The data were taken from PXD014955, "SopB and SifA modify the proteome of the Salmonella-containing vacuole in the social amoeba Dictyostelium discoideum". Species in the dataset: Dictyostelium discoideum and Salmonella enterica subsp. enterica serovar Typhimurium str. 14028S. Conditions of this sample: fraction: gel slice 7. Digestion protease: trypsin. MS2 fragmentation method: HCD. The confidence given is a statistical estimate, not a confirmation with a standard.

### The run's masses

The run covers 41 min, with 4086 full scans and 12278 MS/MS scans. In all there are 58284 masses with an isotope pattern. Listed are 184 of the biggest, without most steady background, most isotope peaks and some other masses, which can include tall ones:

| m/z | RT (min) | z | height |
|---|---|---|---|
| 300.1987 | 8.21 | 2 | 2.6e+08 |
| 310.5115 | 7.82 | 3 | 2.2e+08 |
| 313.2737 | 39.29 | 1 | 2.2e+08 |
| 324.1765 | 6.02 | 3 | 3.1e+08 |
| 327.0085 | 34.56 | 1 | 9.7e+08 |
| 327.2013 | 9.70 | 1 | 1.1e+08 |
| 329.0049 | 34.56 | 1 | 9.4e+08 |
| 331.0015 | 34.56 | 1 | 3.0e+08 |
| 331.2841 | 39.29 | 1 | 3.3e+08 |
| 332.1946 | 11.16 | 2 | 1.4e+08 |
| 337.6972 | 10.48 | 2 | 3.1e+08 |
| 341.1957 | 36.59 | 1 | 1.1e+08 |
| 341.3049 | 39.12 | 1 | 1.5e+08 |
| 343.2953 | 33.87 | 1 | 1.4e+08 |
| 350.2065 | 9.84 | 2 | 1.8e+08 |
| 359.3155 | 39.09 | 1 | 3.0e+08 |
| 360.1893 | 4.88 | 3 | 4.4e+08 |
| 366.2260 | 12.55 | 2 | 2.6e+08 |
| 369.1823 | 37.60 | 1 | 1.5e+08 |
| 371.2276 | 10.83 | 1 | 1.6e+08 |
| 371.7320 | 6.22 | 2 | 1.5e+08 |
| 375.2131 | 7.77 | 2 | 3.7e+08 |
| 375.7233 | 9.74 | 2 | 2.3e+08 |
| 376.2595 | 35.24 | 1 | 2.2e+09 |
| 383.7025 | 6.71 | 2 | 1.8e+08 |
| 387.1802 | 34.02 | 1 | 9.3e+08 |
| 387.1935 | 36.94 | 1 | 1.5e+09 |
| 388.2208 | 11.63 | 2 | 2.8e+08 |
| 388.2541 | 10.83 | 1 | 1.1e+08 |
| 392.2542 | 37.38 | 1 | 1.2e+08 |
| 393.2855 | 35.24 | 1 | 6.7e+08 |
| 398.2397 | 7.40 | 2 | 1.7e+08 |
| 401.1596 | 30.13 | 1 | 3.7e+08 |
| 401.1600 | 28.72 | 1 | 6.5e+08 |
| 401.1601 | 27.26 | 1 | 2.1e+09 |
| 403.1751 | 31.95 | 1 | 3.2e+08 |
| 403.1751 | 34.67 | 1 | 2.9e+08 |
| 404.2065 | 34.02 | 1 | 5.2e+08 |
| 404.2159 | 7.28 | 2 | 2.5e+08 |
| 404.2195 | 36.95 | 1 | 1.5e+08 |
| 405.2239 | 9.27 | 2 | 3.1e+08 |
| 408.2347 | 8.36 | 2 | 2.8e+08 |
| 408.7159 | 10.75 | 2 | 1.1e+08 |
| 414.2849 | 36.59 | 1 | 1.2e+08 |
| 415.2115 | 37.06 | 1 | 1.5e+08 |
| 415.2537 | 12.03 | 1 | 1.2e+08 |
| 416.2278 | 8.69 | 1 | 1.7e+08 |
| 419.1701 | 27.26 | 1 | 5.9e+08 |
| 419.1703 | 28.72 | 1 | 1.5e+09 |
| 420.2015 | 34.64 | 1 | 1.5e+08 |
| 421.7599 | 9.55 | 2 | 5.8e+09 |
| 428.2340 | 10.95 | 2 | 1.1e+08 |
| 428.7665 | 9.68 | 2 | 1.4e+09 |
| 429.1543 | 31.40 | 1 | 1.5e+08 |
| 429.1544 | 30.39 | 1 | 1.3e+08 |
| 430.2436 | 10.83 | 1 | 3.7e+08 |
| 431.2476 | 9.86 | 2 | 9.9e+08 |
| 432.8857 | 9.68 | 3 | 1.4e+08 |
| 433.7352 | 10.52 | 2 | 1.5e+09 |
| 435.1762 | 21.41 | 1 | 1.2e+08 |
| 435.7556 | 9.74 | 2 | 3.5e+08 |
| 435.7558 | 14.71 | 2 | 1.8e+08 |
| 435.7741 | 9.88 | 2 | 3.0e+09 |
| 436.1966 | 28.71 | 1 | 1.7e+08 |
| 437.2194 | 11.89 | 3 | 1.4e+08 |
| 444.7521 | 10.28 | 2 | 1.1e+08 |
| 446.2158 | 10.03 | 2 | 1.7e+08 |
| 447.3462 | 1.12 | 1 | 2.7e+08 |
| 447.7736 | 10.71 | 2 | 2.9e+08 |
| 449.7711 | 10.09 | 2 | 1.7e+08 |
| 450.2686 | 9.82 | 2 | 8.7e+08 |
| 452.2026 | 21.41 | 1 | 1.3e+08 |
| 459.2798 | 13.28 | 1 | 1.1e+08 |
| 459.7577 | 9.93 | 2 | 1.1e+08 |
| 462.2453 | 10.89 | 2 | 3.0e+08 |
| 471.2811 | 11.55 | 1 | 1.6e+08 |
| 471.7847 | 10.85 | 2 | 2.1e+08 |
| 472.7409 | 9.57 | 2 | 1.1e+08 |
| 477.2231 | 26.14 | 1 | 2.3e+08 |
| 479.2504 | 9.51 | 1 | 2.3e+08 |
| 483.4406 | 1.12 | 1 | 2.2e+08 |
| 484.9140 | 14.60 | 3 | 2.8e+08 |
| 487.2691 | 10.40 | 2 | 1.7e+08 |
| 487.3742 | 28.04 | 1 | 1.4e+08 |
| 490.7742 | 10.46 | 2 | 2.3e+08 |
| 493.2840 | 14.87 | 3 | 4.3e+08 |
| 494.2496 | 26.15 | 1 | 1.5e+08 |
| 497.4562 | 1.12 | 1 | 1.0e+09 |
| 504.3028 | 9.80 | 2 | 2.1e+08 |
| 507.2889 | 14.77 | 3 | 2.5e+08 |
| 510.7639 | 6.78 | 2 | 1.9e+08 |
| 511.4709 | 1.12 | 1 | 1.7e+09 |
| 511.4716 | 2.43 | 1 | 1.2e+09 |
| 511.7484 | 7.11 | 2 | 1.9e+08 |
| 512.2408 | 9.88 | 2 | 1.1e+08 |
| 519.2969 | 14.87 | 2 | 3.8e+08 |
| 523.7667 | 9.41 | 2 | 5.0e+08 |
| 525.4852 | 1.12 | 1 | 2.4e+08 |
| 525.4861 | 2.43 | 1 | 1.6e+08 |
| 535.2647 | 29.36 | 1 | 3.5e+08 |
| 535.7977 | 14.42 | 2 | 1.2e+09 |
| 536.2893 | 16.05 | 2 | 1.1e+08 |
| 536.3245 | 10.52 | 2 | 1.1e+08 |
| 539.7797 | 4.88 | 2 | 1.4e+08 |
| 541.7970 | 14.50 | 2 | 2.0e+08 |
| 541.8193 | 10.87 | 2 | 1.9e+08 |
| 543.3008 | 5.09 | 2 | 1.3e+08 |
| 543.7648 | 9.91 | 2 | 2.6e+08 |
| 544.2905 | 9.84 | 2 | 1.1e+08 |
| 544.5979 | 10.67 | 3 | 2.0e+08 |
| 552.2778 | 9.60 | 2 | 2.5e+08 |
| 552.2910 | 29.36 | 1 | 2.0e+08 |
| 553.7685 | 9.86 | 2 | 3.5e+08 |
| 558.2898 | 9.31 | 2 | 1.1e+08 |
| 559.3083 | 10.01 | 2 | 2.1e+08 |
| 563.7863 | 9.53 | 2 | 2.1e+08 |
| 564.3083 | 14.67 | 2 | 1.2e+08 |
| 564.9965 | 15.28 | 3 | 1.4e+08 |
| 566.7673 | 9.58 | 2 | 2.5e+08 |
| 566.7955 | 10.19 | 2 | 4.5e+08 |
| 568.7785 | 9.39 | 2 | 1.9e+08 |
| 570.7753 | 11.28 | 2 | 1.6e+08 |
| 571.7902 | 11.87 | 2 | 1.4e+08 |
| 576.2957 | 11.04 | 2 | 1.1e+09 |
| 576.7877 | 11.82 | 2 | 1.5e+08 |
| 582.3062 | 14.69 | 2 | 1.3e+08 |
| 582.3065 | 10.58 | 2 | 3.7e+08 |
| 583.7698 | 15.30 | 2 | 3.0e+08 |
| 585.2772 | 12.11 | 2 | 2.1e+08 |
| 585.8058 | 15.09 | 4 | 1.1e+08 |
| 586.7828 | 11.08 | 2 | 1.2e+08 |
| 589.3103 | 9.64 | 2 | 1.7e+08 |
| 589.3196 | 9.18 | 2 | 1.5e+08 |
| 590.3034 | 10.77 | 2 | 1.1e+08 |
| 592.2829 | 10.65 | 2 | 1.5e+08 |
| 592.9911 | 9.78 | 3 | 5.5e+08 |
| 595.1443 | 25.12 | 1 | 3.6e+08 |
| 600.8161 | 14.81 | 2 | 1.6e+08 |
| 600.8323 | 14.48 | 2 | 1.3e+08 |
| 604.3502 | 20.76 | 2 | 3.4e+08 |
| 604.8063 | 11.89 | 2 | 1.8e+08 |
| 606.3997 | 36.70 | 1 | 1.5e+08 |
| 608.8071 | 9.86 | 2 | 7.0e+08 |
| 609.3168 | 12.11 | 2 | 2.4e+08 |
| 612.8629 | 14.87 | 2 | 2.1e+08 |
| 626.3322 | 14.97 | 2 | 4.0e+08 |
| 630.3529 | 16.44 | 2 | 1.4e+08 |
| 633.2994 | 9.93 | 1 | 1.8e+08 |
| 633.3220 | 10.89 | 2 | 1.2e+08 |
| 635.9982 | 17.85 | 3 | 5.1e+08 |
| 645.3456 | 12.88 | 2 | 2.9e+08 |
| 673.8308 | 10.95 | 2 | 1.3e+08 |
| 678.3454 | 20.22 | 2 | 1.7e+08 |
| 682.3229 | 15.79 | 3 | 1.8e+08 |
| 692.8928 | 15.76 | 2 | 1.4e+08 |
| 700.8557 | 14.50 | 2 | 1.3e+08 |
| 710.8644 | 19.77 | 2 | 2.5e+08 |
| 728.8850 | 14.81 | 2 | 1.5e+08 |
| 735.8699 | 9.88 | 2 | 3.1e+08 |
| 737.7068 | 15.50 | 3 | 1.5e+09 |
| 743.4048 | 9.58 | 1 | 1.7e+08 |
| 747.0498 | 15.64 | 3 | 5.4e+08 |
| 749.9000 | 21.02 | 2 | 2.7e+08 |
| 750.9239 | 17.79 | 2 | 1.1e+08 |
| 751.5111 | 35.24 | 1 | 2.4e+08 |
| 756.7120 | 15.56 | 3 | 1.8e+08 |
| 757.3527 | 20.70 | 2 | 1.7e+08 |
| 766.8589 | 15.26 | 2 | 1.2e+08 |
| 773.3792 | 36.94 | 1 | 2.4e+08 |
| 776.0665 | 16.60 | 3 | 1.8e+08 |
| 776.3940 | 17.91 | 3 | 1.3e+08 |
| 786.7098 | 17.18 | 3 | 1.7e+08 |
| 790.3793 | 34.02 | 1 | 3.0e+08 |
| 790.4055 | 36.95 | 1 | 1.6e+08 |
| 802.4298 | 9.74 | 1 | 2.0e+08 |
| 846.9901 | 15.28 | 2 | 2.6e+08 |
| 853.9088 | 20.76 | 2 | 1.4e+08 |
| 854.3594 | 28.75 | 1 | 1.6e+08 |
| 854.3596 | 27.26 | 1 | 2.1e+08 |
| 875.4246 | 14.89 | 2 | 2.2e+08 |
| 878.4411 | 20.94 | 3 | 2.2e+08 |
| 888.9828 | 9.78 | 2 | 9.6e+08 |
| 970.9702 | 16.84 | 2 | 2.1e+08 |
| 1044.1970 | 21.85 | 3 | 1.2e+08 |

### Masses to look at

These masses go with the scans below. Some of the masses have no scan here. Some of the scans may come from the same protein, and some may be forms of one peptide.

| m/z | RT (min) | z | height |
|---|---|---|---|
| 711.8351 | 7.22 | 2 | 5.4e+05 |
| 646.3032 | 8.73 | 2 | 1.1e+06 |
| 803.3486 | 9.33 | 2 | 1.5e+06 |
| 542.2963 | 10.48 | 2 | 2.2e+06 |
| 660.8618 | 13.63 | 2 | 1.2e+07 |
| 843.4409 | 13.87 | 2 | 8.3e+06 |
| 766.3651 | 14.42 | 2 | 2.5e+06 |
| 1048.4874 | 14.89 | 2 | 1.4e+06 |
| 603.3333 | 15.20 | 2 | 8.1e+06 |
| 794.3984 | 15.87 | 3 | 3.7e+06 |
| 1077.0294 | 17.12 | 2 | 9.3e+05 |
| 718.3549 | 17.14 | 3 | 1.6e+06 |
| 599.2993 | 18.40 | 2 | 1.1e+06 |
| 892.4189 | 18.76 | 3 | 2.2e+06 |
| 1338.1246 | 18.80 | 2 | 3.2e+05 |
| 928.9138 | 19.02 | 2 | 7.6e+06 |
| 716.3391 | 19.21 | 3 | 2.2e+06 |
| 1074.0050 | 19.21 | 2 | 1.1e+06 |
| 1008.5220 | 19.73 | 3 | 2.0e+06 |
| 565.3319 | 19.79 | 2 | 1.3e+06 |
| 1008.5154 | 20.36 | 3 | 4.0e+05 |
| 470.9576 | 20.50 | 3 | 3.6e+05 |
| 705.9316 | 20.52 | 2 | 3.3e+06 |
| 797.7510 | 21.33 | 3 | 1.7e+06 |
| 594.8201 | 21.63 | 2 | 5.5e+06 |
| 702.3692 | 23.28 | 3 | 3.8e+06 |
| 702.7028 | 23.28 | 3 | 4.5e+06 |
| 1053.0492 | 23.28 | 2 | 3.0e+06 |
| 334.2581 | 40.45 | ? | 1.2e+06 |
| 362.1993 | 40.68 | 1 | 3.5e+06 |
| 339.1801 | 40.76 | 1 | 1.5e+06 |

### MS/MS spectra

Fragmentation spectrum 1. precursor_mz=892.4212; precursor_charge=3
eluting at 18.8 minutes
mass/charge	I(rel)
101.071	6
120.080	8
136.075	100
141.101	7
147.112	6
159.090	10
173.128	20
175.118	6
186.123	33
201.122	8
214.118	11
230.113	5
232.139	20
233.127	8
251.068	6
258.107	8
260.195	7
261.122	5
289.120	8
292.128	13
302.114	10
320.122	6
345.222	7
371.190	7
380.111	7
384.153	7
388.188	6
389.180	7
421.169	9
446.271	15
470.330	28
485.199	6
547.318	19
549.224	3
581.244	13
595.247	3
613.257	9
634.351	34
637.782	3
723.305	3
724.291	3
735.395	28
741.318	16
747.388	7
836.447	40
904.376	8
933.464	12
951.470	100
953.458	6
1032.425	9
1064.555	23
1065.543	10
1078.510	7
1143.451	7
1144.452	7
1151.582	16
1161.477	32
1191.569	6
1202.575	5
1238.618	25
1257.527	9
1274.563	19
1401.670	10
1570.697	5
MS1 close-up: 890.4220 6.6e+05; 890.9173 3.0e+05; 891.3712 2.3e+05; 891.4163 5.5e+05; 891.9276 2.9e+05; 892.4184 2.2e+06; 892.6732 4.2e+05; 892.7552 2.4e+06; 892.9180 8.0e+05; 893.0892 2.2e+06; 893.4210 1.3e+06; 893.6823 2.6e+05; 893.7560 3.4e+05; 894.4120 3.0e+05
Putative IDs: {"YGYTQQYQEIYSSIDTTSTTIGR": 0.99}
Source protein: Uncharacterized protein (DDB_G0286269, Q54M12)
Peak assignments: 136.075: imm Y; 951.470: y9; 836.447: y8; 634.351: y6; 1161.477: b9; 735.395: y7; 1238.618: y12; 1064.555: y10; 173.128: internal SI-CO; 232.139: y2; 547.318: y5; 1274.563: b10; 1151.582: y11; 741.318: b6; 446.271: y4; 292.128: internal QY; 933.464: y9-H2O; 1401.670: y13; 613.257: b5; 1032.425: b8; 1257.527: b10-NH3; 421.169: internal YQE; 201.122: internal SI; 258.107: internal QE; 904.376: b7; 345.222: y3; 371.190: internal QEI; 384.153: b3; 1144.452: b9-NH3; 175.118: y1; 485.199: b4; 101.071: imm Q; 230.113: internal TQ; 723.305: b6-H2O; 724.291: b6-NH3; 595.247: b5-H2O; 549.224: internal QYQE

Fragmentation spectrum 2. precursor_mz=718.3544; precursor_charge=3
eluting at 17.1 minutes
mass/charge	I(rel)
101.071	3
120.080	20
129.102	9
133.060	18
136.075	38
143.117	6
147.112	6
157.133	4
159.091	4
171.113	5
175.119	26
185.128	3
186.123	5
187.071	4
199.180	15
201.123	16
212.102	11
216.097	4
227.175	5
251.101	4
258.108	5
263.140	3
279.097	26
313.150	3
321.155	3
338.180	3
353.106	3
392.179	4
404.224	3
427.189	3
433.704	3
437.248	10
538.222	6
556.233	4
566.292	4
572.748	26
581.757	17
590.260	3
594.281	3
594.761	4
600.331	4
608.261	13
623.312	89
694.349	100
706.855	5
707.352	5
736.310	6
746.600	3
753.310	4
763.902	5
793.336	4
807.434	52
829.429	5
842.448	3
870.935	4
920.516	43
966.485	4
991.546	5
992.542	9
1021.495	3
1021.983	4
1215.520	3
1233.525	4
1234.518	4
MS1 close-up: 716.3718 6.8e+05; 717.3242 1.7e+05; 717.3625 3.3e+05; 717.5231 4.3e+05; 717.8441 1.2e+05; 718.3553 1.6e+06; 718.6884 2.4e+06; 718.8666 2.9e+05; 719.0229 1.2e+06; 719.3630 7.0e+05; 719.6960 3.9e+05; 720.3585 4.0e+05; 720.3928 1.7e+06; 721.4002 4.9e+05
Putative IDs: {"YDLSQEGGPNTALIAGEVYR": 0.99}
Source protein: cAMP-binding protein 1 (capA-1, P19198)
Peak assignments: 694.349: y6; 623.312: y5; 807.434: y7; 920.516: y8; 136.075: imm Y; 175.119: y1; 279.097: b2; 201.123: internal LS; 199.180: internal LI-CO; 212.102: internal PN; 437.248: y3; 736.310: b6; 991.546: y9; 258.108: internal QE; 227.175: internal LI; 157.133: internal AL-CO; 566.292: y4; 392.179: b3; 251.101: a2; 793.336: b7; 1233.525: b12; 216.097: internal SQ; 187.071: internal EG; 185.128: internal AL; 101.071: imm Q; 1215.520: b12-H2O; 263.140: internal VY; 338.180: y2; 313.150: internal PNT; 404.224: y7^2+; 321.155: y2-NH3

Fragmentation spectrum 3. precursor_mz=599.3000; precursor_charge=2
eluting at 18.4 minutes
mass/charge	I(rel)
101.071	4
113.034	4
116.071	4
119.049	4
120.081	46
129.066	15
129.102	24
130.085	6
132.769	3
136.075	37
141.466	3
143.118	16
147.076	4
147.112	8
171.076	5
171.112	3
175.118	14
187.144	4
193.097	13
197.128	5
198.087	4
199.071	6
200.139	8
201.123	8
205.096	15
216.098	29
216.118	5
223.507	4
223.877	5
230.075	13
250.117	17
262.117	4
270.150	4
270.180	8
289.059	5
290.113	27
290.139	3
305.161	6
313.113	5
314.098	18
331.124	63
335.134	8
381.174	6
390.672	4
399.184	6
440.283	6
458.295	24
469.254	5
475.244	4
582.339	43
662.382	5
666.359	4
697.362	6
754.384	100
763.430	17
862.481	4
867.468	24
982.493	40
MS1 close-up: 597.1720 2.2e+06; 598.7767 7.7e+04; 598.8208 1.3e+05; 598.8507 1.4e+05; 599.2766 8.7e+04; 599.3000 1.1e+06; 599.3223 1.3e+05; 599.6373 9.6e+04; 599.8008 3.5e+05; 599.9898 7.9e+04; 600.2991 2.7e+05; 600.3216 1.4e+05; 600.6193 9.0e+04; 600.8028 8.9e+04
Putative IDs: {"TNDIGDLFFR": 0.99}
Source protein: 3-hydroxyisobutyryl-CoA hydrolase, mitochondrial (hibch, Q55GS6)
Peak assignments: 754.384: y6; 331.124: b3; 120.081: imm F; 582.339: y4; 982.493: y8; 216.098: b2; 867.468: y7; 314.098: b3-NH3; 143.118: internal IG-CO; 175.118: y1; 230.075: internal ND; 199.071: b2-NH3; 305.161: y2-NH3; 697.362: y5; 313.113: b3-H2O; 469.254: y3; 198.087: b2-H2O; 171.112: internal IG

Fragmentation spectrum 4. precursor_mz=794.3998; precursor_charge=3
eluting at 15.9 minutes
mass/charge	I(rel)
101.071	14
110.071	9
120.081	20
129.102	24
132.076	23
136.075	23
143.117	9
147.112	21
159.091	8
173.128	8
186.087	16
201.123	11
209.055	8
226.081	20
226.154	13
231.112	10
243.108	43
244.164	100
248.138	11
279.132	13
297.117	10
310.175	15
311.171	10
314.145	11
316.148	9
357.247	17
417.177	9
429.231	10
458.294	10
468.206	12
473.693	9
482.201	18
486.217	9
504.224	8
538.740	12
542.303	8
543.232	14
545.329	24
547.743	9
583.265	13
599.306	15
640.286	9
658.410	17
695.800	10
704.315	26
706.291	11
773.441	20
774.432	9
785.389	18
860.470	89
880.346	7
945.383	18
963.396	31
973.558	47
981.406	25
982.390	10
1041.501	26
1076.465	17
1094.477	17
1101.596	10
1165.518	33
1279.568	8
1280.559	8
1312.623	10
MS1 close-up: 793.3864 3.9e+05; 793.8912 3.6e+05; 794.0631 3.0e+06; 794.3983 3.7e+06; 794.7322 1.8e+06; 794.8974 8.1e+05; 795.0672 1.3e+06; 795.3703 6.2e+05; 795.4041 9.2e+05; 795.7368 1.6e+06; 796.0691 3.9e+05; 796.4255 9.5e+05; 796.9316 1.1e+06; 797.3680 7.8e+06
Putative IDs: {"NQYHYSSTLANQLSDISTLPK as its M+1 isotope": 0.99}
Source protein: Uncharacterized protein (DDB_G0286269, Q54M12)
Peak assignments: 244.164: y2; 860.470: y8; 973.558: y9; 243.108: b2; 1165.518: b10; 963.396: b8-H2O; 704.315: b12^2+; 981.406: b8; 129.102: y1-H2O; 545.329: y5; 136.075: imm Y; 147.112: y1; 773.441: y7; 226.081: b2-NH3; 482.201: b8-H2O^2+; 658.410: y6; 357.247: y3; 1094.477: b9; 1076.465: b9-H2O; 186.087: internal AN; 101.071: imm Q; 543.232: b4; 226.154: y2-H2O; 583.265: b10^2+; 538.740: b9-H2O^2+; 314.145: internal ANQ; 706.291: b5; 201.123: internal LS; 429.231: internal LSDI; 458.294: y4; 1101.596: y10; 695.800: b12-NH3^2+; 640.286: b11^2+; 110.071: imm H; 316.148: internal LSD; 547.743: b9^2+; 542.303: y10-H2O^2+; 173.128: internal LS-CO; 1279.568: b11; 880.346: b7

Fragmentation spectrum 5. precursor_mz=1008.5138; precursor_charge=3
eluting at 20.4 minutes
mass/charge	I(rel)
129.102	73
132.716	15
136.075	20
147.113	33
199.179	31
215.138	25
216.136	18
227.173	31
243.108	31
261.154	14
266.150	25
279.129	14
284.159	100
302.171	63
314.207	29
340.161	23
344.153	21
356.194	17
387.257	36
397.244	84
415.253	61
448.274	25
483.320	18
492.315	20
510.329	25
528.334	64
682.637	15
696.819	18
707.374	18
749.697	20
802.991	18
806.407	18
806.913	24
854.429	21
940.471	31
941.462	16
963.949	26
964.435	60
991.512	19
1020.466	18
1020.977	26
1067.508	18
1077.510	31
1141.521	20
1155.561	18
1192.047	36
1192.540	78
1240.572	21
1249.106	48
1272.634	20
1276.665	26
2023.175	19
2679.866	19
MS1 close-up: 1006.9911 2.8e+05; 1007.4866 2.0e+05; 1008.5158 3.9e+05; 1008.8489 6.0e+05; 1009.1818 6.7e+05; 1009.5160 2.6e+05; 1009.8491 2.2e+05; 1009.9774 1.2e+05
Putative IDs: {"LTSLLLTNQINNYTDQ(deam)IHSFSGNSLTK": 0.25, "LTSLLLTNQINN(deam)YTDQIHSFSGNSLTK": 0.25, "LTSLLLTNQIN(deam)NYTDQIHSFSGNSLTK": 0.20, "LTSLLLTNQINNYTDQIHSFSGN(deam)SLTK": 0.10}
Source protein: Eukaryotic translation initiation factor 3 subunit H (eif3H, Q54UD0)
Peak assignments for the leading candidate: 284.159: b3-H2O; 397.244: b4-H2O; 1192.540: y21^2+ 13C; 129.102: y1-H2O; 528.334: b5; 302.171: b3; 415.253: b4; 387.257: a4; 1192.047: y21^2+; 147.113: y1; 940.471: y9; 314.207: internal SLL; 963.949: y17^2+; 448.274: y4; 510.329: b5-H2O; 215.138: b2; 344.153: internal TNQ; 136.075: imm Y; 1141.521: y20^2+; 356.194: internal NQI

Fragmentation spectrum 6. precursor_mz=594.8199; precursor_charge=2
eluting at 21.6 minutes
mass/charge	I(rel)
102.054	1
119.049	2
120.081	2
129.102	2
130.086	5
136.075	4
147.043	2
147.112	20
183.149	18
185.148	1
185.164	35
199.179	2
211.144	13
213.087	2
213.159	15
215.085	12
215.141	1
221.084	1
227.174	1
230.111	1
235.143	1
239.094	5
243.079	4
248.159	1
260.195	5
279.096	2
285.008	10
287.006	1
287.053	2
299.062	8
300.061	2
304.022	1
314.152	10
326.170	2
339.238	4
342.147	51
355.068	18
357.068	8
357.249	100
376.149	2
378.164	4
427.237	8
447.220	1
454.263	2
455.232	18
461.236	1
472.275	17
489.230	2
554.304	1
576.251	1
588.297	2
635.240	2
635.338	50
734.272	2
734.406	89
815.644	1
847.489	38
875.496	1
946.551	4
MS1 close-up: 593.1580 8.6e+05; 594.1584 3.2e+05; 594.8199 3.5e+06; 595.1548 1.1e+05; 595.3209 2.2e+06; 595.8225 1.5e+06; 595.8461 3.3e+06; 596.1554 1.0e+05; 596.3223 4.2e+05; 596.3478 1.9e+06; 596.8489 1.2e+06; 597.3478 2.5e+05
Putative IDs: {"C(pyrocam)VVIVYDPIK": 0.75}
Source protein: Eukaryotic translation initiation factor 3 subunit H (eif3H, Q54UD0), if the peptide is right
Peak assignments: 357.249: y3; 734.406: y6; 342.147: b3; 635.338: y5; 847.489: y7; 185.164: internal VI-CO; 147.112: y1; 183.149: internal PI-CO; 455.232: b4; 472.275: y4; 213.159: internal VI; 211.144: internal PI; 215.085: a2; 314.152: a3; 427.237: a4; 260.195: y2; 130.086: y1-NH3; 243.079: b2; 136.075: imm Y; 946.551: y8; 339.238: y3-H2O; 378.164: internal VYD; 129.102: y1-H2O; 326.170: internal DPI; 213.087: internal DP; 454.263: y4-H2O; 376.149: internal YDP; 489.230: internal YDPI; 279.096: internal YD; 554.304: b5

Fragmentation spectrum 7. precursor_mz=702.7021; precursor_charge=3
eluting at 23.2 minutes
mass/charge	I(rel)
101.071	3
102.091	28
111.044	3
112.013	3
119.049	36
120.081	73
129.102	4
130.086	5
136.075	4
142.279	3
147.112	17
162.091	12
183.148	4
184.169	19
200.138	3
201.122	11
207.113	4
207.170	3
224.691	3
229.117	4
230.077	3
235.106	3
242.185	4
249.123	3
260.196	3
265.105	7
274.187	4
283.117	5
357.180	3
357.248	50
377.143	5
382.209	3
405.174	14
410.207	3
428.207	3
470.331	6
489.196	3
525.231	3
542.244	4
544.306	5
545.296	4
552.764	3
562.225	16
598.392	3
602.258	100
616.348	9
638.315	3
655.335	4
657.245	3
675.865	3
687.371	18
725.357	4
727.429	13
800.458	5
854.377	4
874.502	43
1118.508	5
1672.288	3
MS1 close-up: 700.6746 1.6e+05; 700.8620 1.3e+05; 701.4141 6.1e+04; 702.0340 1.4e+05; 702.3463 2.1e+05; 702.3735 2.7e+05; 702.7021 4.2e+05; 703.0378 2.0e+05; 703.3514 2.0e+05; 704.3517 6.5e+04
Putative IDs: {"LDQANLSFNDIFEQIPIK as its M+1 isotope": 0.99}
Source protein: Eukaryotic translation initiation factor 3 subunit H (eif3H, Q54UD0)
Peak assignments: 120.081: imm F; 357.248: y3; 874.502: y7; 147.112: y1; 405.174: internal FEQ; 727.429: y6; 201.122: a2; 470.331: y4; 130.086: y1-NH3; 377.143: internal FND; 1118.508: b10; 229.117: b2; 655.335: b6; 207.113: internal SF-CO; 725.357: b7-NH3; 129.102: y1-H2O; 242.185: y2-H2O; 235.106: internal SF; 428.207: b4; 357.180: b3; 525.231: b5-NH3; 410.207: b4-H2O; 101.071: imm Q; 260.196: y2; 638.315: b6-NH3; 230.077: internal ND; 598.392: y5

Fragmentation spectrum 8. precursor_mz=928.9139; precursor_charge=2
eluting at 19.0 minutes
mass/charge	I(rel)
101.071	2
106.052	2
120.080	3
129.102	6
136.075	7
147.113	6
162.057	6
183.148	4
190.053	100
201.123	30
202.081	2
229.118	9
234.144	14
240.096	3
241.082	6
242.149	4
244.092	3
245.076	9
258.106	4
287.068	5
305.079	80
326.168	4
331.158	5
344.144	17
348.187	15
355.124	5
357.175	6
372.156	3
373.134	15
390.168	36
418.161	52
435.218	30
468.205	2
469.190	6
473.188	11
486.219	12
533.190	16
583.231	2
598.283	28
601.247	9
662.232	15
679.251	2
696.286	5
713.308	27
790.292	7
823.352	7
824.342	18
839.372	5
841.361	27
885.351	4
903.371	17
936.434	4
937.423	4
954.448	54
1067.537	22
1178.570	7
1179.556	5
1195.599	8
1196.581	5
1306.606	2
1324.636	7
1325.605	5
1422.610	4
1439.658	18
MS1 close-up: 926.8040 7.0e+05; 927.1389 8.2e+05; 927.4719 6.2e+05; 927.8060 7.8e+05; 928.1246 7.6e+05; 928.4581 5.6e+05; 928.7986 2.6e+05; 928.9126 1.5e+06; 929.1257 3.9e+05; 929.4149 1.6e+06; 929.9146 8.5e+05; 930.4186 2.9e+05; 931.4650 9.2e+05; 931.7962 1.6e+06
Putative IDs: {"(ac)-M(ox)DIDEQIIQDYSNSK": 0.99}
Source protein: Eukaryotic translation initiation factor 3 subunit H (eif3H, Q54UD0)
Peak assignments: 190.053: b1; 305.079: b2; 954.448: y8; 418.161: b3; 390.168: a3; 435.218: y4; 201.123: internal DI-CO; 598.283: y5; 713.308: y6; 841.361: y7; 1067.537: y9; 1439.658: y12; 824.342: y7-NH3; 903.371: b7; 344.144: internal DID; 533.190: b4; 373.134: internal DEQ; 662.232: b5; 348.187: y3; 234.144: y2; 486.219: internal IDEQ; 473.188: internal DIDE; 245.076: internal DE; 229.118: internal DI; 1195.599: y10; 790.292: b6; 1324.636: y11; 1178.570: y10-NH3; 136.075: imm Y; 823.352: y7-H2O; 162.057: a1; 129.102: y1-H2O; 357.175: internal IQD; 147.113: y1; 469.190: b4-CH4SO; 241.082: b2-CH4SO; 696.286: y6-NH3; 839.372: b7-CH4SO; 355.124: internal DEQ-H2O; 287.068: b2-H2O; 331.158: y3-NH3; 242.149: internal QI; 258.106: internal EQ; 1422.610: b11; 937.423: y8-NH3; 936.434: y8-H2O; 244.092: internal QD; 240.096: internal EQ-H2O; 202.081: internal SN; 101.071: imm Q

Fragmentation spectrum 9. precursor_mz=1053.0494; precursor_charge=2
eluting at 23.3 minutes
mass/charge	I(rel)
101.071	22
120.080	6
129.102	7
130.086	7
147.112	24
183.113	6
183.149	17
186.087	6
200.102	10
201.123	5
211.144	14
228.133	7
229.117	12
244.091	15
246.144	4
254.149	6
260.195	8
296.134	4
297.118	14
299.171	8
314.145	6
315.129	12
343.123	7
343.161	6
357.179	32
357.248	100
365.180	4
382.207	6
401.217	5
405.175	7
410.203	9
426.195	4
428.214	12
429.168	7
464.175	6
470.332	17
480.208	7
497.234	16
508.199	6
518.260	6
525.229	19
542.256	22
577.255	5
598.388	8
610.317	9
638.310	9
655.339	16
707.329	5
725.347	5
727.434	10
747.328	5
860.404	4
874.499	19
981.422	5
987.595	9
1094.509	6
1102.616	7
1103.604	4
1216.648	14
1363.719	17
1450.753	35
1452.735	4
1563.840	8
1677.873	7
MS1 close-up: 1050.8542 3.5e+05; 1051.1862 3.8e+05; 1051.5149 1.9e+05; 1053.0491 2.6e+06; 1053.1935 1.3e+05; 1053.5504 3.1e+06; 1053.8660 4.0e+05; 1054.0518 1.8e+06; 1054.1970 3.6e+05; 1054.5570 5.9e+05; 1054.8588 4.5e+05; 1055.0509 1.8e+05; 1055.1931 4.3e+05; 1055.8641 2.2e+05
Putative IDs: {"LDQANLSFNDIFEQIPIK": 0.99}
Source protein: Eukaryotic translation initiation factor 3 subunit H (eif3H, Q54UD0)
Peak assignments: 357.248: y3; 1450.753: y12; 357.179: b3; 147.112: y1; 101.071: imm Q; 542.256: b5; 874.499: y7; 525.229: b5-NH3; 1363.719: y11; 183.149: internal IP-CO; 470.332: y4; 655.339: b6; 244.091: internal DQ; 211.144: internal IP; 1216.648: y10; 428.214: b4; 315.129: internal DQA; 229.117: b2; 200.102: internal QA; 727.434: y6; 987.595: y8; 410.203: b4-H2O; 638.310: b6-NH3; 1563.840: y13; 299.171: internal ANL; 260.195: y2; 598.388: y5; 1102.616: y9; 1677.873: y14; 405.175: internal FEQ; 129.102: y1-H2O; 228.133: internal NL; 130.086: y1-NH3; 429.168: internal DQAN; 186.087: internal AN; 314.145: internal QAN; 120.080: imm F; 464.175: internal SFND; 343.161: internal NDI; 518.260: internal IFEQ; 201.123: a2; 725.347: b7-NH3

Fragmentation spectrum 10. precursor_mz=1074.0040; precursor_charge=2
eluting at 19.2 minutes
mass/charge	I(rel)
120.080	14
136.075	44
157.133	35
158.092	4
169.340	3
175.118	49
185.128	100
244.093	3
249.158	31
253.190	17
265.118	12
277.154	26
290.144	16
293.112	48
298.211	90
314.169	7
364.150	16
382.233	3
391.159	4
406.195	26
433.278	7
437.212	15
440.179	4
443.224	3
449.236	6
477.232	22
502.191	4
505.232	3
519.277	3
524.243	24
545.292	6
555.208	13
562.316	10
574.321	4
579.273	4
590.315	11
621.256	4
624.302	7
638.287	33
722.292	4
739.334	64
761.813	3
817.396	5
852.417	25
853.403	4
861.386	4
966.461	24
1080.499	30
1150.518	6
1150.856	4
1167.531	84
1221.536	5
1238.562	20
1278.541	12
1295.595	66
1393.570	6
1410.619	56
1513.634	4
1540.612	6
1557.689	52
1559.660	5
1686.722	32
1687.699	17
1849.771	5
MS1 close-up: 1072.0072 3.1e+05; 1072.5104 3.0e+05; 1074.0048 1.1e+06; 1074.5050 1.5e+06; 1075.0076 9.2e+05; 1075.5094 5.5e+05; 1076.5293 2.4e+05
Putative IDs: {"ALLYEFDGASNNLTNSFDR": 0.99}
Source protein: Eukaryotic translation initiation factor 3 subunit H (eif3H, Q54UD0)
Peak assignments: 185.128: b2; 298.211: b3; 1167.531: y10; 1295.595: b12; 739.334: y6; 1410.619: y13; 1557.689: y14; 175.118: y1; 293.112: internal YE; 136.075: imm Y; 157.133: a2; 638.287: y5; 1686.722: y15; 249.158: internal LY-CO; 1080.499: y9; 406.195: internal LYE; 277.154: internal LY; 852.417: b7; 524.243: y4; 966.461: y8; 1238.562: y11; 290.144: y2; 437.212: y3; 120.080: imm F; 555.208: internal YEFD; 265.118: internal YE-CO; 590.315: b5; 1221.536: y11-NH3; 158.092: y1-NH3; 440.179: internal YEF; 391.159: internal FDGA; 621.256: y5-NH3; 443.224: internal NNLT; 519.277: internal LLYE; 244.093: internal DGA

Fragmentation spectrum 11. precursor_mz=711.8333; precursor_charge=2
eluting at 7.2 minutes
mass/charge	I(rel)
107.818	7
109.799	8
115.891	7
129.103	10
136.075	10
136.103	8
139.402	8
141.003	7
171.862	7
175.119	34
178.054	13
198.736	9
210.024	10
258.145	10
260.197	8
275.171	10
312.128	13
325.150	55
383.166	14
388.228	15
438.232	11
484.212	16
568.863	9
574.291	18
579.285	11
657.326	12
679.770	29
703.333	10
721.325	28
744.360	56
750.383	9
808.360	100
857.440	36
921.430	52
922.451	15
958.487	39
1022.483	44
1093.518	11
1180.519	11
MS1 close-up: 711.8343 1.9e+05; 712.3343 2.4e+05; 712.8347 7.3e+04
Putative IDs: {"AGGGSATLSM(ox)GQ(deam)AAAR": 0.98}
Source protein: Malate dehydrogenase (mdh, P25077, Salmonella typhimurium)
Peak assignments: 808.360: y8; 744.360: y8-CH4SO; 921.430: y9; 1022.483: y10; 958.487: y10-CH4SO; 857.440: y9-CH4SO; 175.119: y1; 721.325: y7; 574.291: y6; 484.212: b7-H2O; 388.228: y4; 383.166: b6-H2O; 312.128: b5-H2O; 657.326: y7-CH4SO; 1093.518: y11; 703.333: p-NH3^2+

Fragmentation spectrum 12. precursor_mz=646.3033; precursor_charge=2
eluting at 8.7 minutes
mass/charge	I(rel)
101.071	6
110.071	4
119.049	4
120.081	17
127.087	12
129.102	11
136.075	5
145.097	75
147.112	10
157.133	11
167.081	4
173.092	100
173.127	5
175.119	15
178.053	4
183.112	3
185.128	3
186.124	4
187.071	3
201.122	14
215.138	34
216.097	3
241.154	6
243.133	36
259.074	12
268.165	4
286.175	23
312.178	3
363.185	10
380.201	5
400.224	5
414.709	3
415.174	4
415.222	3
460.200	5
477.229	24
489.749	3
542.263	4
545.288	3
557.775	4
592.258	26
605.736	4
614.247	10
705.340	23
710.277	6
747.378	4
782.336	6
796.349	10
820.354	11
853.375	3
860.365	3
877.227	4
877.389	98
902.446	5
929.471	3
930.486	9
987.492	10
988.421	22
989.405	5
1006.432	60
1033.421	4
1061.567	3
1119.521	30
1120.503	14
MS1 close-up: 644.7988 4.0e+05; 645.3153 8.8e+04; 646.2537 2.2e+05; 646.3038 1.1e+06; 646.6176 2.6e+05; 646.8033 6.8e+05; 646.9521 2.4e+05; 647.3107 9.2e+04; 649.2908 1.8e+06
Putative IDs: {"TALEGDIDNSEK": 0.99}
Source protein: ATP synthase peripheral stalk subunit OSCP, mitochondrial (atp5po, Q54RA8)
Peak assignments: 173.092: b2; 877.389: y8; 145.097: a2; 1006.432: y9; 243.133: internal LE; 215.138: internal LE-CO; 1119.521: y10; 592.258: y5; 477.229: y4; 705.340: y6; 286.175: b3; 988.421: y9-H2O; 157.133: internal AL-CO; 129.102: y1-H2O; 363.185: y3; 147.112: y1; 460.200: y4-NH3; 989.405: y9-NH3; 268.165: b3-H2O; 187.071: internal EG; 860.365: y8-NH3; 415.222: b4; 185.128: internal AL

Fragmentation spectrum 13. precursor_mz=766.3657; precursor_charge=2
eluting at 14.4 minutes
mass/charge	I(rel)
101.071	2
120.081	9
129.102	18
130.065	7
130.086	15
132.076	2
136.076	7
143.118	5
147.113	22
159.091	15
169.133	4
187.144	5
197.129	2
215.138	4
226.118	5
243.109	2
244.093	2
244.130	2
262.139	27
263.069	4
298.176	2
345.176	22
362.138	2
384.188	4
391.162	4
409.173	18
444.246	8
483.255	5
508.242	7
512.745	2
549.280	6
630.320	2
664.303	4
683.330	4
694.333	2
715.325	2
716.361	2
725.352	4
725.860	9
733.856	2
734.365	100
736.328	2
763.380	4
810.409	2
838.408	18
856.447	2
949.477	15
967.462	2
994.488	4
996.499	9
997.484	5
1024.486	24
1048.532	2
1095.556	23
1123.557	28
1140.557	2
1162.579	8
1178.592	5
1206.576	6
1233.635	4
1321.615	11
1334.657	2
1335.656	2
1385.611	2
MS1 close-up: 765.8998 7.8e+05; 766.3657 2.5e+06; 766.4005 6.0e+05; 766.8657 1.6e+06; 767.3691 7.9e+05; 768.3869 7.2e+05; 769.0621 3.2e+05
Putative IDs: not identified

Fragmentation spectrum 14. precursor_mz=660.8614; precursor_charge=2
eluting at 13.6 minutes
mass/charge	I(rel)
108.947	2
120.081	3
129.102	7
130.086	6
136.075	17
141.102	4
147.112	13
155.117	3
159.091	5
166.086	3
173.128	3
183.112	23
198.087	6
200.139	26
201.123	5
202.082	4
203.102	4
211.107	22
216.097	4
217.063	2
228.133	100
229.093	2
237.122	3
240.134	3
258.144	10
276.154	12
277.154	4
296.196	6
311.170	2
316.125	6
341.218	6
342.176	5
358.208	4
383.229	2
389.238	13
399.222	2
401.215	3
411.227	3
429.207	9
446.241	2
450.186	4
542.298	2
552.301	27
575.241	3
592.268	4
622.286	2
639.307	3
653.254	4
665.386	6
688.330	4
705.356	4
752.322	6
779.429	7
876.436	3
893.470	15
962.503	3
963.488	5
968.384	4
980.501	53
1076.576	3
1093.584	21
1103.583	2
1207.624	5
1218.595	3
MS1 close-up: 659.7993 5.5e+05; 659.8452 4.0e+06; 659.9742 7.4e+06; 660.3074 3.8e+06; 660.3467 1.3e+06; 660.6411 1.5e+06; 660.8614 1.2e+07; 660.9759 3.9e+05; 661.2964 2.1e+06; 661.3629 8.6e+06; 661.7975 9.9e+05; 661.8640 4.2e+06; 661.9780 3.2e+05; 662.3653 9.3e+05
Putative IDs: {"LNISNNIYLEK": 0.99}
Source protein: Eukaryotic translation initiation factor 3 subunit H (eif3H, Q54UD0)
Peak assignments: 228.133: b2; 980.501: y8; 552.301: y4; 200.139: a2; 183.112: internal IS-H2O; 211.107: b2-NH3; 1093.584: y9; 136.075: imm Y; 893.470: y7; 389.238: y3; 147.112: y1; 276.154: y2; 258.144: y2-H2O; 429.207: internal NISN; 779.429: y6; 129.102: y1-H2O; 130.086: y1-NH3; 665.386: y5; 341.218: b3; 316.125: internal SNN; 342.176: internal NNI; 1207.624: y10; 201.123: internal IS; 277.154: internal IY; 202.082: internal SN; 411.227: b4-NH3; 639.307: b6-NH3; 173.128: internal IS-CO; 876.436: y7-NH3; 229.093: internal NN

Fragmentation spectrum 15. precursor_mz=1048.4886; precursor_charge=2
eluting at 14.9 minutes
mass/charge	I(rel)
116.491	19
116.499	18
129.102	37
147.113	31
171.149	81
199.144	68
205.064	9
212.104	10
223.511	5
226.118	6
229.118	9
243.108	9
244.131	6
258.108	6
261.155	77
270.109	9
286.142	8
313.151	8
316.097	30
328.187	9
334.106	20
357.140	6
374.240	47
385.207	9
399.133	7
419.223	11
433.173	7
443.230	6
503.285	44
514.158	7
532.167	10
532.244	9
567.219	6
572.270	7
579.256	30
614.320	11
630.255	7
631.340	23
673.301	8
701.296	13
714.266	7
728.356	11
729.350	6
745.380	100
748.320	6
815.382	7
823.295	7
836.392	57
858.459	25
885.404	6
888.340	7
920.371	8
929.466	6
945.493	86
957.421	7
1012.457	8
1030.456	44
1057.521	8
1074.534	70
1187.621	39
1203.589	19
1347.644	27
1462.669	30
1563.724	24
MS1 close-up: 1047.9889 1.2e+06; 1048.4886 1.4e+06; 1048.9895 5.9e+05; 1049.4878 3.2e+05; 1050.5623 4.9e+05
Putative IDs: {"VVEGM(ox)TDC(cam)LESLNQELNK as its M+1 isotope": 0.99}
Source protein: Eukaryotic translation initiation factor 3 subunit H (eif3H, Q54UD0)
Peak assignments: 745.380: y6; 945.493: y8; 171.149: a2; 261.155: y2; 1074.534: y9; 199.144: b2; 374.240: y3; 503.285: y4; 1187.621: y10; 129.102: y1-H2O; 147.113: y1; 316.097: internal EGM(ox)-H2O; 1462.669: y12; 1347.644: y11; 858.459: y7; 1563.724: y13; 631.340: y5; 334.106: internal EGM(ox); 614.320: y5-NH3; 728.356: y6-NH3; 229.118: internal VE; 328.187: b3; 205.064: internal GM(ox); 243.108: internal NQ; 532.244: b5; 385.207: b4; 1057.521: y9-NH3; 433.173: internal VEGM(ox); 244.131: y2-NH3; 748.320: b7; 258.108: internal QE

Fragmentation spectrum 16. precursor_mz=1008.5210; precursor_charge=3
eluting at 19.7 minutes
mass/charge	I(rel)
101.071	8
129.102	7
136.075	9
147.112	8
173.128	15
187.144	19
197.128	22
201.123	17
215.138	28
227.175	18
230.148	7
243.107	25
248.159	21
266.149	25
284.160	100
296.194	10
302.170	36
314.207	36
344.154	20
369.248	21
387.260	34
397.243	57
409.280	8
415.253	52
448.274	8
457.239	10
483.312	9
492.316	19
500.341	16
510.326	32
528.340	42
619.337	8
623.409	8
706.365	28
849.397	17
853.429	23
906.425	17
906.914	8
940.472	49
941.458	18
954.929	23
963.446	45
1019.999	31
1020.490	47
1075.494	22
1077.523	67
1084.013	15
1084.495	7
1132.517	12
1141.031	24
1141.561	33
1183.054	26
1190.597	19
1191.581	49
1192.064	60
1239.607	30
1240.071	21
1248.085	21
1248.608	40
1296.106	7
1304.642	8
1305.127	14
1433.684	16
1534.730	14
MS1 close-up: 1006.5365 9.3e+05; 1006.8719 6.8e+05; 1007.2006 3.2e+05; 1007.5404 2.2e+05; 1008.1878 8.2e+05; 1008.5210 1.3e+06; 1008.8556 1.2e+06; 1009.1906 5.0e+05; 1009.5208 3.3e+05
Putative IDs: {"LTSLLLTNQINNYTDQIHSFSGNSLTK as its M+1 isotope": 0.99}
Source protein: Eukaryotic translation initiation factor 3 subunit H (eif3H, Q54UD0)
Peak assignments: 284.160: b3-H2O; 1077.523: y10; 397.243: b4-H2O; 415.253: b4; 1191.581: y21^2+; 940.472: y9; 963.446: y17^2+; 528.340: b5; 302.170: b3; 314.207: internal SLL; 387.260: a4; 510.326: b5-H2O; 1019.999: y18^2+; 1239.607: y22-NH3^2+; 706.365: y7; 215.138: b2; 1183.054: y21-NH3^2+; 243.107: internal NQ; 1141.031: y20^2+; 954.929: y17-NH3^2+; 853.429: y8; 1075.494: y19-NH3^2+; 197.128: b2-H2O; 1248.085: y22^2+; 248.159: y2; 344.154: internal TNQ; 187.144: a2; 1190.597: y11; 227.175: internal LL; 906.425: y16^2+; 201.123: internal SL; 849.397: y15^2+; 1433.684: y13; 500.341: a5; 1084.013: y19^2+; 173.128: internal SL-CO; 1534.730: y14; 1132.517: y20-NH3^2+; 457.239: internal LTNQ; 296.194: internal SLL-H2O; 136.075: imm Y; 623.409: b6-H2O; 448.274: y4; 1304.642: y23^2+; 101.071: imm Q; 619.337: y6; 147.112: y1; 1296.106: y23-NH3^2+; 129.102: y1-H2O; 230.148: y2-H2O

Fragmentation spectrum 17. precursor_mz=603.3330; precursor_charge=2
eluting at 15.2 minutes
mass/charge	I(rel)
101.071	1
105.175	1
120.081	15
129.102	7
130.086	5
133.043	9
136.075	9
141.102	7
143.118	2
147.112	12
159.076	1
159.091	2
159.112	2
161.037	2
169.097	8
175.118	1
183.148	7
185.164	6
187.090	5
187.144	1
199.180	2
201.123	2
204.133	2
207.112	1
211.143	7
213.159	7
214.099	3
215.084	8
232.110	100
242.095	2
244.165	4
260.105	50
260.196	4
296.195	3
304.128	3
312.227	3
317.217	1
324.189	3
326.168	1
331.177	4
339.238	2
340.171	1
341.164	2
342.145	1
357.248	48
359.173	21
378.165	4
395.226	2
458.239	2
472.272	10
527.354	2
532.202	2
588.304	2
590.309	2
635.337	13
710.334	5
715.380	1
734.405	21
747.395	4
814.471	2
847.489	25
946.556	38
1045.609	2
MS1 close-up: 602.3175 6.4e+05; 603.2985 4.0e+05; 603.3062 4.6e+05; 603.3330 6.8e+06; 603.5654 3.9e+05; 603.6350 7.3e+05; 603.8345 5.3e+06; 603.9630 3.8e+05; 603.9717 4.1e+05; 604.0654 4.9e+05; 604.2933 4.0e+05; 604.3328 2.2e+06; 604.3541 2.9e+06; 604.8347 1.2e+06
Putative IDs: {"C(cam)VVIVYDPIK": 0.99}
Source protein: Eukaryotic translation initiation factor 3 subunit H (eif3H, Q54UD0)
Peak assignments: 232.110: a2; 260.105: b2; 357.248: y3; 946.556: y8; 847.489: y7; 359.173: b3; 635.337: y5; 147.112: y1; 472.272: y4; 133.043: a1; 136.075: imm Y; 213.159: internal VI; 211.143: internal PI; 183.148: internal PI-CO; 129.102: y1-H2O; 185.164: internal VI-CO; 130.086: y1-NH3; 331.177: a3; 260.196: y2; 378.165: internal VYD; 312.227: internal VVI; 339.238: y3-H2O; 341.164: b3-H2O; 242.095: b2-H2O; 326.168: internal DPI

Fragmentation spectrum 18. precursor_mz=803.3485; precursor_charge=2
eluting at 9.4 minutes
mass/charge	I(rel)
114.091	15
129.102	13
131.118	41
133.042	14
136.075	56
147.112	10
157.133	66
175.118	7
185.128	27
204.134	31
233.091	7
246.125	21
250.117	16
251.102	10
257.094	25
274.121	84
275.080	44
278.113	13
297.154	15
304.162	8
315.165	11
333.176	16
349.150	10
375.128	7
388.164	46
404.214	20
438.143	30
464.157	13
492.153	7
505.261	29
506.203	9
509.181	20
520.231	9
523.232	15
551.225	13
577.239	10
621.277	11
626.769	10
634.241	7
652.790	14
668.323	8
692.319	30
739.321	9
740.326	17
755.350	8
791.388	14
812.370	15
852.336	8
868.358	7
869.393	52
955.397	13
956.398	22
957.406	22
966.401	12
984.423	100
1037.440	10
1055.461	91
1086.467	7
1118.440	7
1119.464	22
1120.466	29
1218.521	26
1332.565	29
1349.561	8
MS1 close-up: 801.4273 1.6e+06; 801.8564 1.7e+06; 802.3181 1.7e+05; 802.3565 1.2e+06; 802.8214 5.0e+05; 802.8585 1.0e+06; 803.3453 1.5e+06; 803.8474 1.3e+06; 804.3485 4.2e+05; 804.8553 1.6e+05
Putative IDs: {"IC(cam)NYAN(deam)GGSYTAEGK": 0.99}
Source protein: Transmembrane protein (DDB_G0268892, Q55EH9)
Peak assignments: 984.423: y10; 1055.461: y11; 274.121: b2; 136.075: imm Y; 869.393: y9; 388.164: b3; 275.080: internal C(cam)N; 204.134: y2; 438.143: internal C(cam)NY; 1332.565: y13; 505.261: y5; 1218.521: y12; 246.125: a2; 509.181: internal C(cam)NYA; 404.214: y4; 250.117: internal NY-CO; 333.176: y3; 523.232: a4; 812.370: y8; 133.042: imm C(cam); 278.113: internal NY; 551.225: b4; 129.102: y1-H2O; 315.165: y3-H2O; 251.102: internal SY; 147.112: y1; 349.150: internal NYA; 1037.440: y11-H2O; 668.323: y6; 755.350: y7; 233.091: internal SY-H2O

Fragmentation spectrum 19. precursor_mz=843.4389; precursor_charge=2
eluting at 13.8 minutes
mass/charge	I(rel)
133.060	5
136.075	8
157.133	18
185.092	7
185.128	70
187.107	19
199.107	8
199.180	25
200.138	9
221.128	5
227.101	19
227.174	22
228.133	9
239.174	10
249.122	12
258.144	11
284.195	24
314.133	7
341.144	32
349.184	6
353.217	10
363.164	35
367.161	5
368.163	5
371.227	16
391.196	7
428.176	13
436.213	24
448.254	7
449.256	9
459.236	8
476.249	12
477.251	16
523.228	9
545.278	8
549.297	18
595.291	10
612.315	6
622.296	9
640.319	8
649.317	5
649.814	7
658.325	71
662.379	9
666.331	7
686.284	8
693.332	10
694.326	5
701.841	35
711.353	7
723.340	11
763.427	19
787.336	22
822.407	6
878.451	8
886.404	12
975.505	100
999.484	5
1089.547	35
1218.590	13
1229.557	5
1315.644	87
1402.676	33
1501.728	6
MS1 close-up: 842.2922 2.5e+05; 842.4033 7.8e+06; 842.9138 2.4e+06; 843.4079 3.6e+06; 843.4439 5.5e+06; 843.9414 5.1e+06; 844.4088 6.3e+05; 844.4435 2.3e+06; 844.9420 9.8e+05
Putative IDs: unknown

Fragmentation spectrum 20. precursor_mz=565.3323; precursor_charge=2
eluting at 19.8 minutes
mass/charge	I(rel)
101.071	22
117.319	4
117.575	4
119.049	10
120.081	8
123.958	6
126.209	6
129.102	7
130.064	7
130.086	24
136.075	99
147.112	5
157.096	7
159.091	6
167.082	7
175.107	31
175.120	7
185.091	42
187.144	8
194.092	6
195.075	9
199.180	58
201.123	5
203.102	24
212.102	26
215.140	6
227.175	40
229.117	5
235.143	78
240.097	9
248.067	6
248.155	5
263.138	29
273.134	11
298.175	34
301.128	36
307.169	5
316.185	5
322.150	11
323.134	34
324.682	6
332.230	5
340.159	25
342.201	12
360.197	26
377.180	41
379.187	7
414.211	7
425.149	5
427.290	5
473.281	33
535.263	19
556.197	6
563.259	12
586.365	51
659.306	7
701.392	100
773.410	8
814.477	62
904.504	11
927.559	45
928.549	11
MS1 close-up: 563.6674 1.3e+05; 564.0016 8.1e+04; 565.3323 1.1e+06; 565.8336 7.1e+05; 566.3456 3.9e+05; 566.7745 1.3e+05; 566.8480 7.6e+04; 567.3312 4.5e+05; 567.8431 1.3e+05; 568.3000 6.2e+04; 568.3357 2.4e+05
Putative IDs: {"TTLLDILANR": 0.99}
Source protein: ABC transporter G family member 22 (abcG22, Q55DA0)
Peak assignments: 701.392: y6; 814.477: y7; 586.365: y5; 927.559: y8; 185.091: b2-H2O; 298.175: b3-H2O; 473.281: y4; 175.107: a2; 360.197: y3; 203.102: b2; 342.201: internal LLD; 175.120: y1; 316.185: b3

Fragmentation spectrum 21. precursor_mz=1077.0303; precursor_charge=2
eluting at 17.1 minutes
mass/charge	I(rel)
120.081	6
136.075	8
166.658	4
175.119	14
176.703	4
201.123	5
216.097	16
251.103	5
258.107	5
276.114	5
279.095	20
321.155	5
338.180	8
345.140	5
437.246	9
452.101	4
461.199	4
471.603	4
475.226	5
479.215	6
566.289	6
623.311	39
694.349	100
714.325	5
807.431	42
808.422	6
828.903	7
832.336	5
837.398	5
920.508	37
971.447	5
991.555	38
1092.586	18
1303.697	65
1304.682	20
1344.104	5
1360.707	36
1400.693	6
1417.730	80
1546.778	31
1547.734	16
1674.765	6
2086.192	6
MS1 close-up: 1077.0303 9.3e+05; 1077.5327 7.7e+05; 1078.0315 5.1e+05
The same neutral mass as scan 2, at another charge and at about the same time. The peaks in common include scan 2's y2, y3, y4, y5, y6, y7, y8 and y9.
Putative IDs: {"YDLSQEGGPNTALIAGEVYR": 0.99}
Source protein: cAMP-binding protein 1 (capA-1, P19198)
Peak assignments: 694.349: y6; 1417.730: y14; 1303.697: y12; 807.431: y7; 623.311: y5; 991.555: y9; 920.508: y8; 1360.707: y13; 1546.778: y15; 279.095: b2; 1092.586: y10; 216.097: internal SQ; 175.119: y1; 437.246: y3; 136.075: imm Y; 338.180: y2; 828.903: y16-H2O^2+; 479.215: b4; 566.289: y4; 1400.693: y14-NH3; 251.103: a2; 345.140: internal SQE; 832.336: b8-H2O; 321.155: y2-NH3; 201.123: internal LS; 258.107: internal QE; 461.199: b4-H2O

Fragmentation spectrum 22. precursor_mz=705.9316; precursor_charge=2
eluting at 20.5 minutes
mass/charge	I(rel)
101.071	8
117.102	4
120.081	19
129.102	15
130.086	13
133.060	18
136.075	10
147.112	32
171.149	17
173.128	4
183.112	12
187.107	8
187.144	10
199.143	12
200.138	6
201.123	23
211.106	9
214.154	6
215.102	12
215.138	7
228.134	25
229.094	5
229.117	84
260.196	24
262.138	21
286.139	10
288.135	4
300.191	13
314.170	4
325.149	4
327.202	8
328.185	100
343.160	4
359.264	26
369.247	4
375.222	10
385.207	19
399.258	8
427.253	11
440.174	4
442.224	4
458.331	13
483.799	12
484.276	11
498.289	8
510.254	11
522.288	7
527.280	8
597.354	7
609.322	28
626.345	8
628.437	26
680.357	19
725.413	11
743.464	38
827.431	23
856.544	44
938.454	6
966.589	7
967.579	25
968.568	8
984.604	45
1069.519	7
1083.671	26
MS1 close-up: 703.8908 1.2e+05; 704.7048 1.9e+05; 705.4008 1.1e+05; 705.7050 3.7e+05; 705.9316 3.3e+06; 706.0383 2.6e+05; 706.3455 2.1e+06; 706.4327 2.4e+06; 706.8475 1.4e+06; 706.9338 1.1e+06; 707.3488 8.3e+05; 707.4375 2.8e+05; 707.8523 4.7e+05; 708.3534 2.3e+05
Putative IDs: {"LDVVQIDGLVVLK": 0.99}
Source protein: Eukaryotic translation initiation factor 3 subunit H (eif3H, Q54UD0)
Peak assignments: 328.185: b3; 229.117: b2; 984.604: y9; 856.544: y8; 743.464: y7; 147.112: y1; 359.264: y3; 1083.671: y10; 628.437: y6; 967.579: y9-NH3; 228.134: internal VQ; 260.196: y2; 201.123: a2; 385.207: internal DGLV; 171.149: internal VV-CO; 129.102: y1-H2O; 130.086: y1-NH3; 458.331: y4; 300.191: a3; 199.143: internal VV; 215.102: internal DV; 483.799: y9-H2O^2+; 427.253: b4; 286.139: internal IDG; 211.106: b2-H2O; 327.202: internal VVQ; 399.258: a4; 187.107: internal DV-CO; 101.071: imm Q; 966.589: y9-H2O; 200.138: internal VQ-CO; 314.170: internal DVV; 369.247: internal GLVV

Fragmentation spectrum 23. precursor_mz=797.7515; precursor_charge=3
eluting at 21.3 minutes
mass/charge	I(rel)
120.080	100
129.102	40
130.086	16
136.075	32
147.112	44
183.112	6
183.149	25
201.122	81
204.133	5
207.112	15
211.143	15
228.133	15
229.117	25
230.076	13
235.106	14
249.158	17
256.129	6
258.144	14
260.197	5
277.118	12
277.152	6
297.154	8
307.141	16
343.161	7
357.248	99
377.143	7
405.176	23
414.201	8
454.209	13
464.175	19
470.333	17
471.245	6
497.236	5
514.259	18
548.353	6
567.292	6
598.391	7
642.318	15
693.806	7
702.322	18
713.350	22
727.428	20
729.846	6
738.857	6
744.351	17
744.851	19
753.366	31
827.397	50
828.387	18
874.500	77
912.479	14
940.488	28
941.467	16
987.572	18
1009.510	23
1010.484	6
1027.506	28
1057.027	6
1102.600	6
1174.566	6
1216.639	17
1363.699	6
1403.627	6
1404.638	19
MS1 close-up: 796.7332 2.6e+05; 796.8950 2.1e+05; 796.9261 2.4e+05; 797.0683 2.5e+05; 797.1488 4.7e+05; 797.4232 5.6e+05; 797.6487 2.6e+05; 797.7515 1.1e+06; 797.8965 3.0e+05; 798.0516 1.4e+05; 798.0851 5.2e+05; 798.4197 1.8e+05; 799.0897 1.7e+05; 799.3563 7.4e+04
Putative IDs: {"ERLDQANLSFNDIFEQIPIK as its M+1 isotope": 0.99}
Source protein: Eukaryotic translation initiation factor 3 subunit H (eif3H, Q54UD0)
Peak assignments: 120.080: imm F; 357.248: y3; 201.122: internal LS; 874.500: y7; 827.397: b7; 147.112: y1; 129.102: y1-H2O; 1027.506: b9; 940.488: b8; 183.149: internal IP-CO; 229.117: internal LD; 405.176: internal FEQ; 1009.510: b9-H2O; 713.350: b6; 727.428: y6; 464.175: internal SFND; 1404.638: b12 13C; 702.322: b12^2+; 514.259: b4; 987.572: y8; 470.333: y4; 1216.639: y10; 130.086: y1-NH3; 211.143: internal IP; 228.133: internal NL; 207.112: internal SF-CO; 642.318: b5; 235.106: internal SF; 912.479: a8; 230.076: internal ND; 277.118: internal FE; 414.201: b7^2+; 343.161: internal NDI; 377.143: internal FND; 598.391: y5; 693.806: b12-NH3^2+; 1057.027: b18-H2O^2+; 1403.627: b12; 1010.484: b9-NH3; 1102.600: y9; 1174.566: b10; 183.112: internal LS-H2O; 1363.699: y11; 497.236: b4-NH3; 260.197: y2

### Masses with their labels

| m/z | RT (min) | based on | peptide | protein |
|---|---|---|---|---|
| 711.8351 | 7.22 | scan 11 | AGGGSATLSM(ox)GQ(deam)AAAR | mdh |
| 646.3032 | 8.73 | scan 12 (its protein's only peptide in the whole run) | TALEGDIDNSEK | atp5po (rests on one peptide) |
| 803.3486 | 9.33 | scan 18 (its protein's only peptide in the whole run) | IC(cam)NYAN(deam)GGSYTAEGK | Transmembrane protein (Q55EH9) (rests on one peptide) |
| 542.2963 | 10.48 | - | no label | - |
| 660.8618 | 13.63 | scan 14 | LNISNNIYLEK | eif3H |
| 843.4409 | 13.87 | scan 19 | no label | - |
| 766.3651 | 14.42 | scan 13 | no label | - |
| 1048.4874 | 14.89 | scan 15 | VVEGM(ox)TDC(cam)LESLNQELNK as its M+1 isotope | eif3H |
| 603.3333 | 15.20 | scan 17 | C(cam)VVIVYDPIK | eif3H |
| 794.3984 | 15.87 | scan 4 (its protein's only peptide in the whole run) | NQYHYSSTLANQLSDISTLPK as its M+1 isotope | Uncharacterized protein (Q54M12) (rests on one peptide) |
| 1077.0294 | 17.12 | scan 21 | YDLSQEGGPNTALIAGEVYR | capA-1 |
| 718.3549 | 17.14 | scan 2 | YDLSQEGGPNTALIAGEVYR | capA-1 |
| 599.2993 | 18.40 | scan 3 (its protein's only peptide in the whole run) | TNDIGDLFFR | hibch (rests on one peptide) |
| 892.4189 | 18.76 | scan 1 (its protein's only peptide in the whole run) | YGYTQQYQEIYSSIDTTSTTIGR | Uncharacterized protein (Q54M12) (rests on one peptide) |
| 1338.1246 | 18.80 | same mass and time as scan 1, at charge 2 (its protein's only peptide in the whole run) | YGYTQQYQEIYSSIDTTSTTIGR | Uncharacterized protein (Q54M12) (rests on one peptide) |
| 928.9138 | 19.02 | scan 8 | (ac)-M(ox)DIDEQIIQDYSNSK | eif3H |
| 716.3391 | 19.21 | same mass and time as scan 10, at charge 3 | ALLYEFDGASNNLTNSFDR | eif3H |
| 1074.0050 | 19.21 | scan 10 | ALLYEFDGASNNLTNSFDR | eif3H |
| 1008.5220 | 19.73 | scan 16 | LTSLLLTNQINNYTDQIHSFSGNSLTK as its M+1 isotope | eif3H |
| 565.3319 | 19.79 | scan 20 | TTLLDILANR | abcG22 |
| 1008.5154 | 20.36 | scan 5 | LTSLLLTNQINNYTDQ(deam)IHSFSGNSLTK (site uncertain) | eif3H |
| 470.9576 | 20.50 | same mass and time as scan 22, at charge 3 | LDVVQIDGLVVLK | eif3H |
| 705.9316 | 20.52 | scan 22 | LDVVQIDGLVVLK | eif3H |
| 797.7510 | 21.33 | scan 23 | ERLDQANLSFNDIFEQIPIK as its M+1 isotope | eif3H |
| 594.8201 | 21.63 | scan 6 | C(pyrocam)VVIVYDPIK (uncertain) | eif3H, if the peptide is right |
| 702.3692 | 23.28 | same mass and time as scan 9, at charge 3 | LDQANLSFNDIFEQIPIK | eif3H |
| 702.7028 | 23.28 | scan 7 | LDQANLSFNDIFEQIPIK as its M+1 isotope | eif3H |
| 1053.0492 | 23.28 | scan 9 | LDQANLSFNDIFEQIPIK | eif3H |
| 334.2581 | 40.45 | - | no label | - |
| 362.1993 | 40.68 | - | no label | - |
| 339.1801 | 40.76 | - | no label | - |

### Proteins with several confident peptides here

- Scans 1 and 4: 2 peptides of Uncharacterized protein (DDB_G0286269, Q54M12). These scans cover residues 625-647 and 683-703 of its 1091 residues.
- Scans 5, 7, 8, 9, 10, 14, 15, 16, 17, 22 and 23: 9 peptides of Eukaryotic translation initiation factor 3 subunit H (eif3H, Q54UD0). These scans cover residues 1-28, 127-136, 165-184, 193-240 and 284-310 of its 319 residues. Scan 6 may belong here too.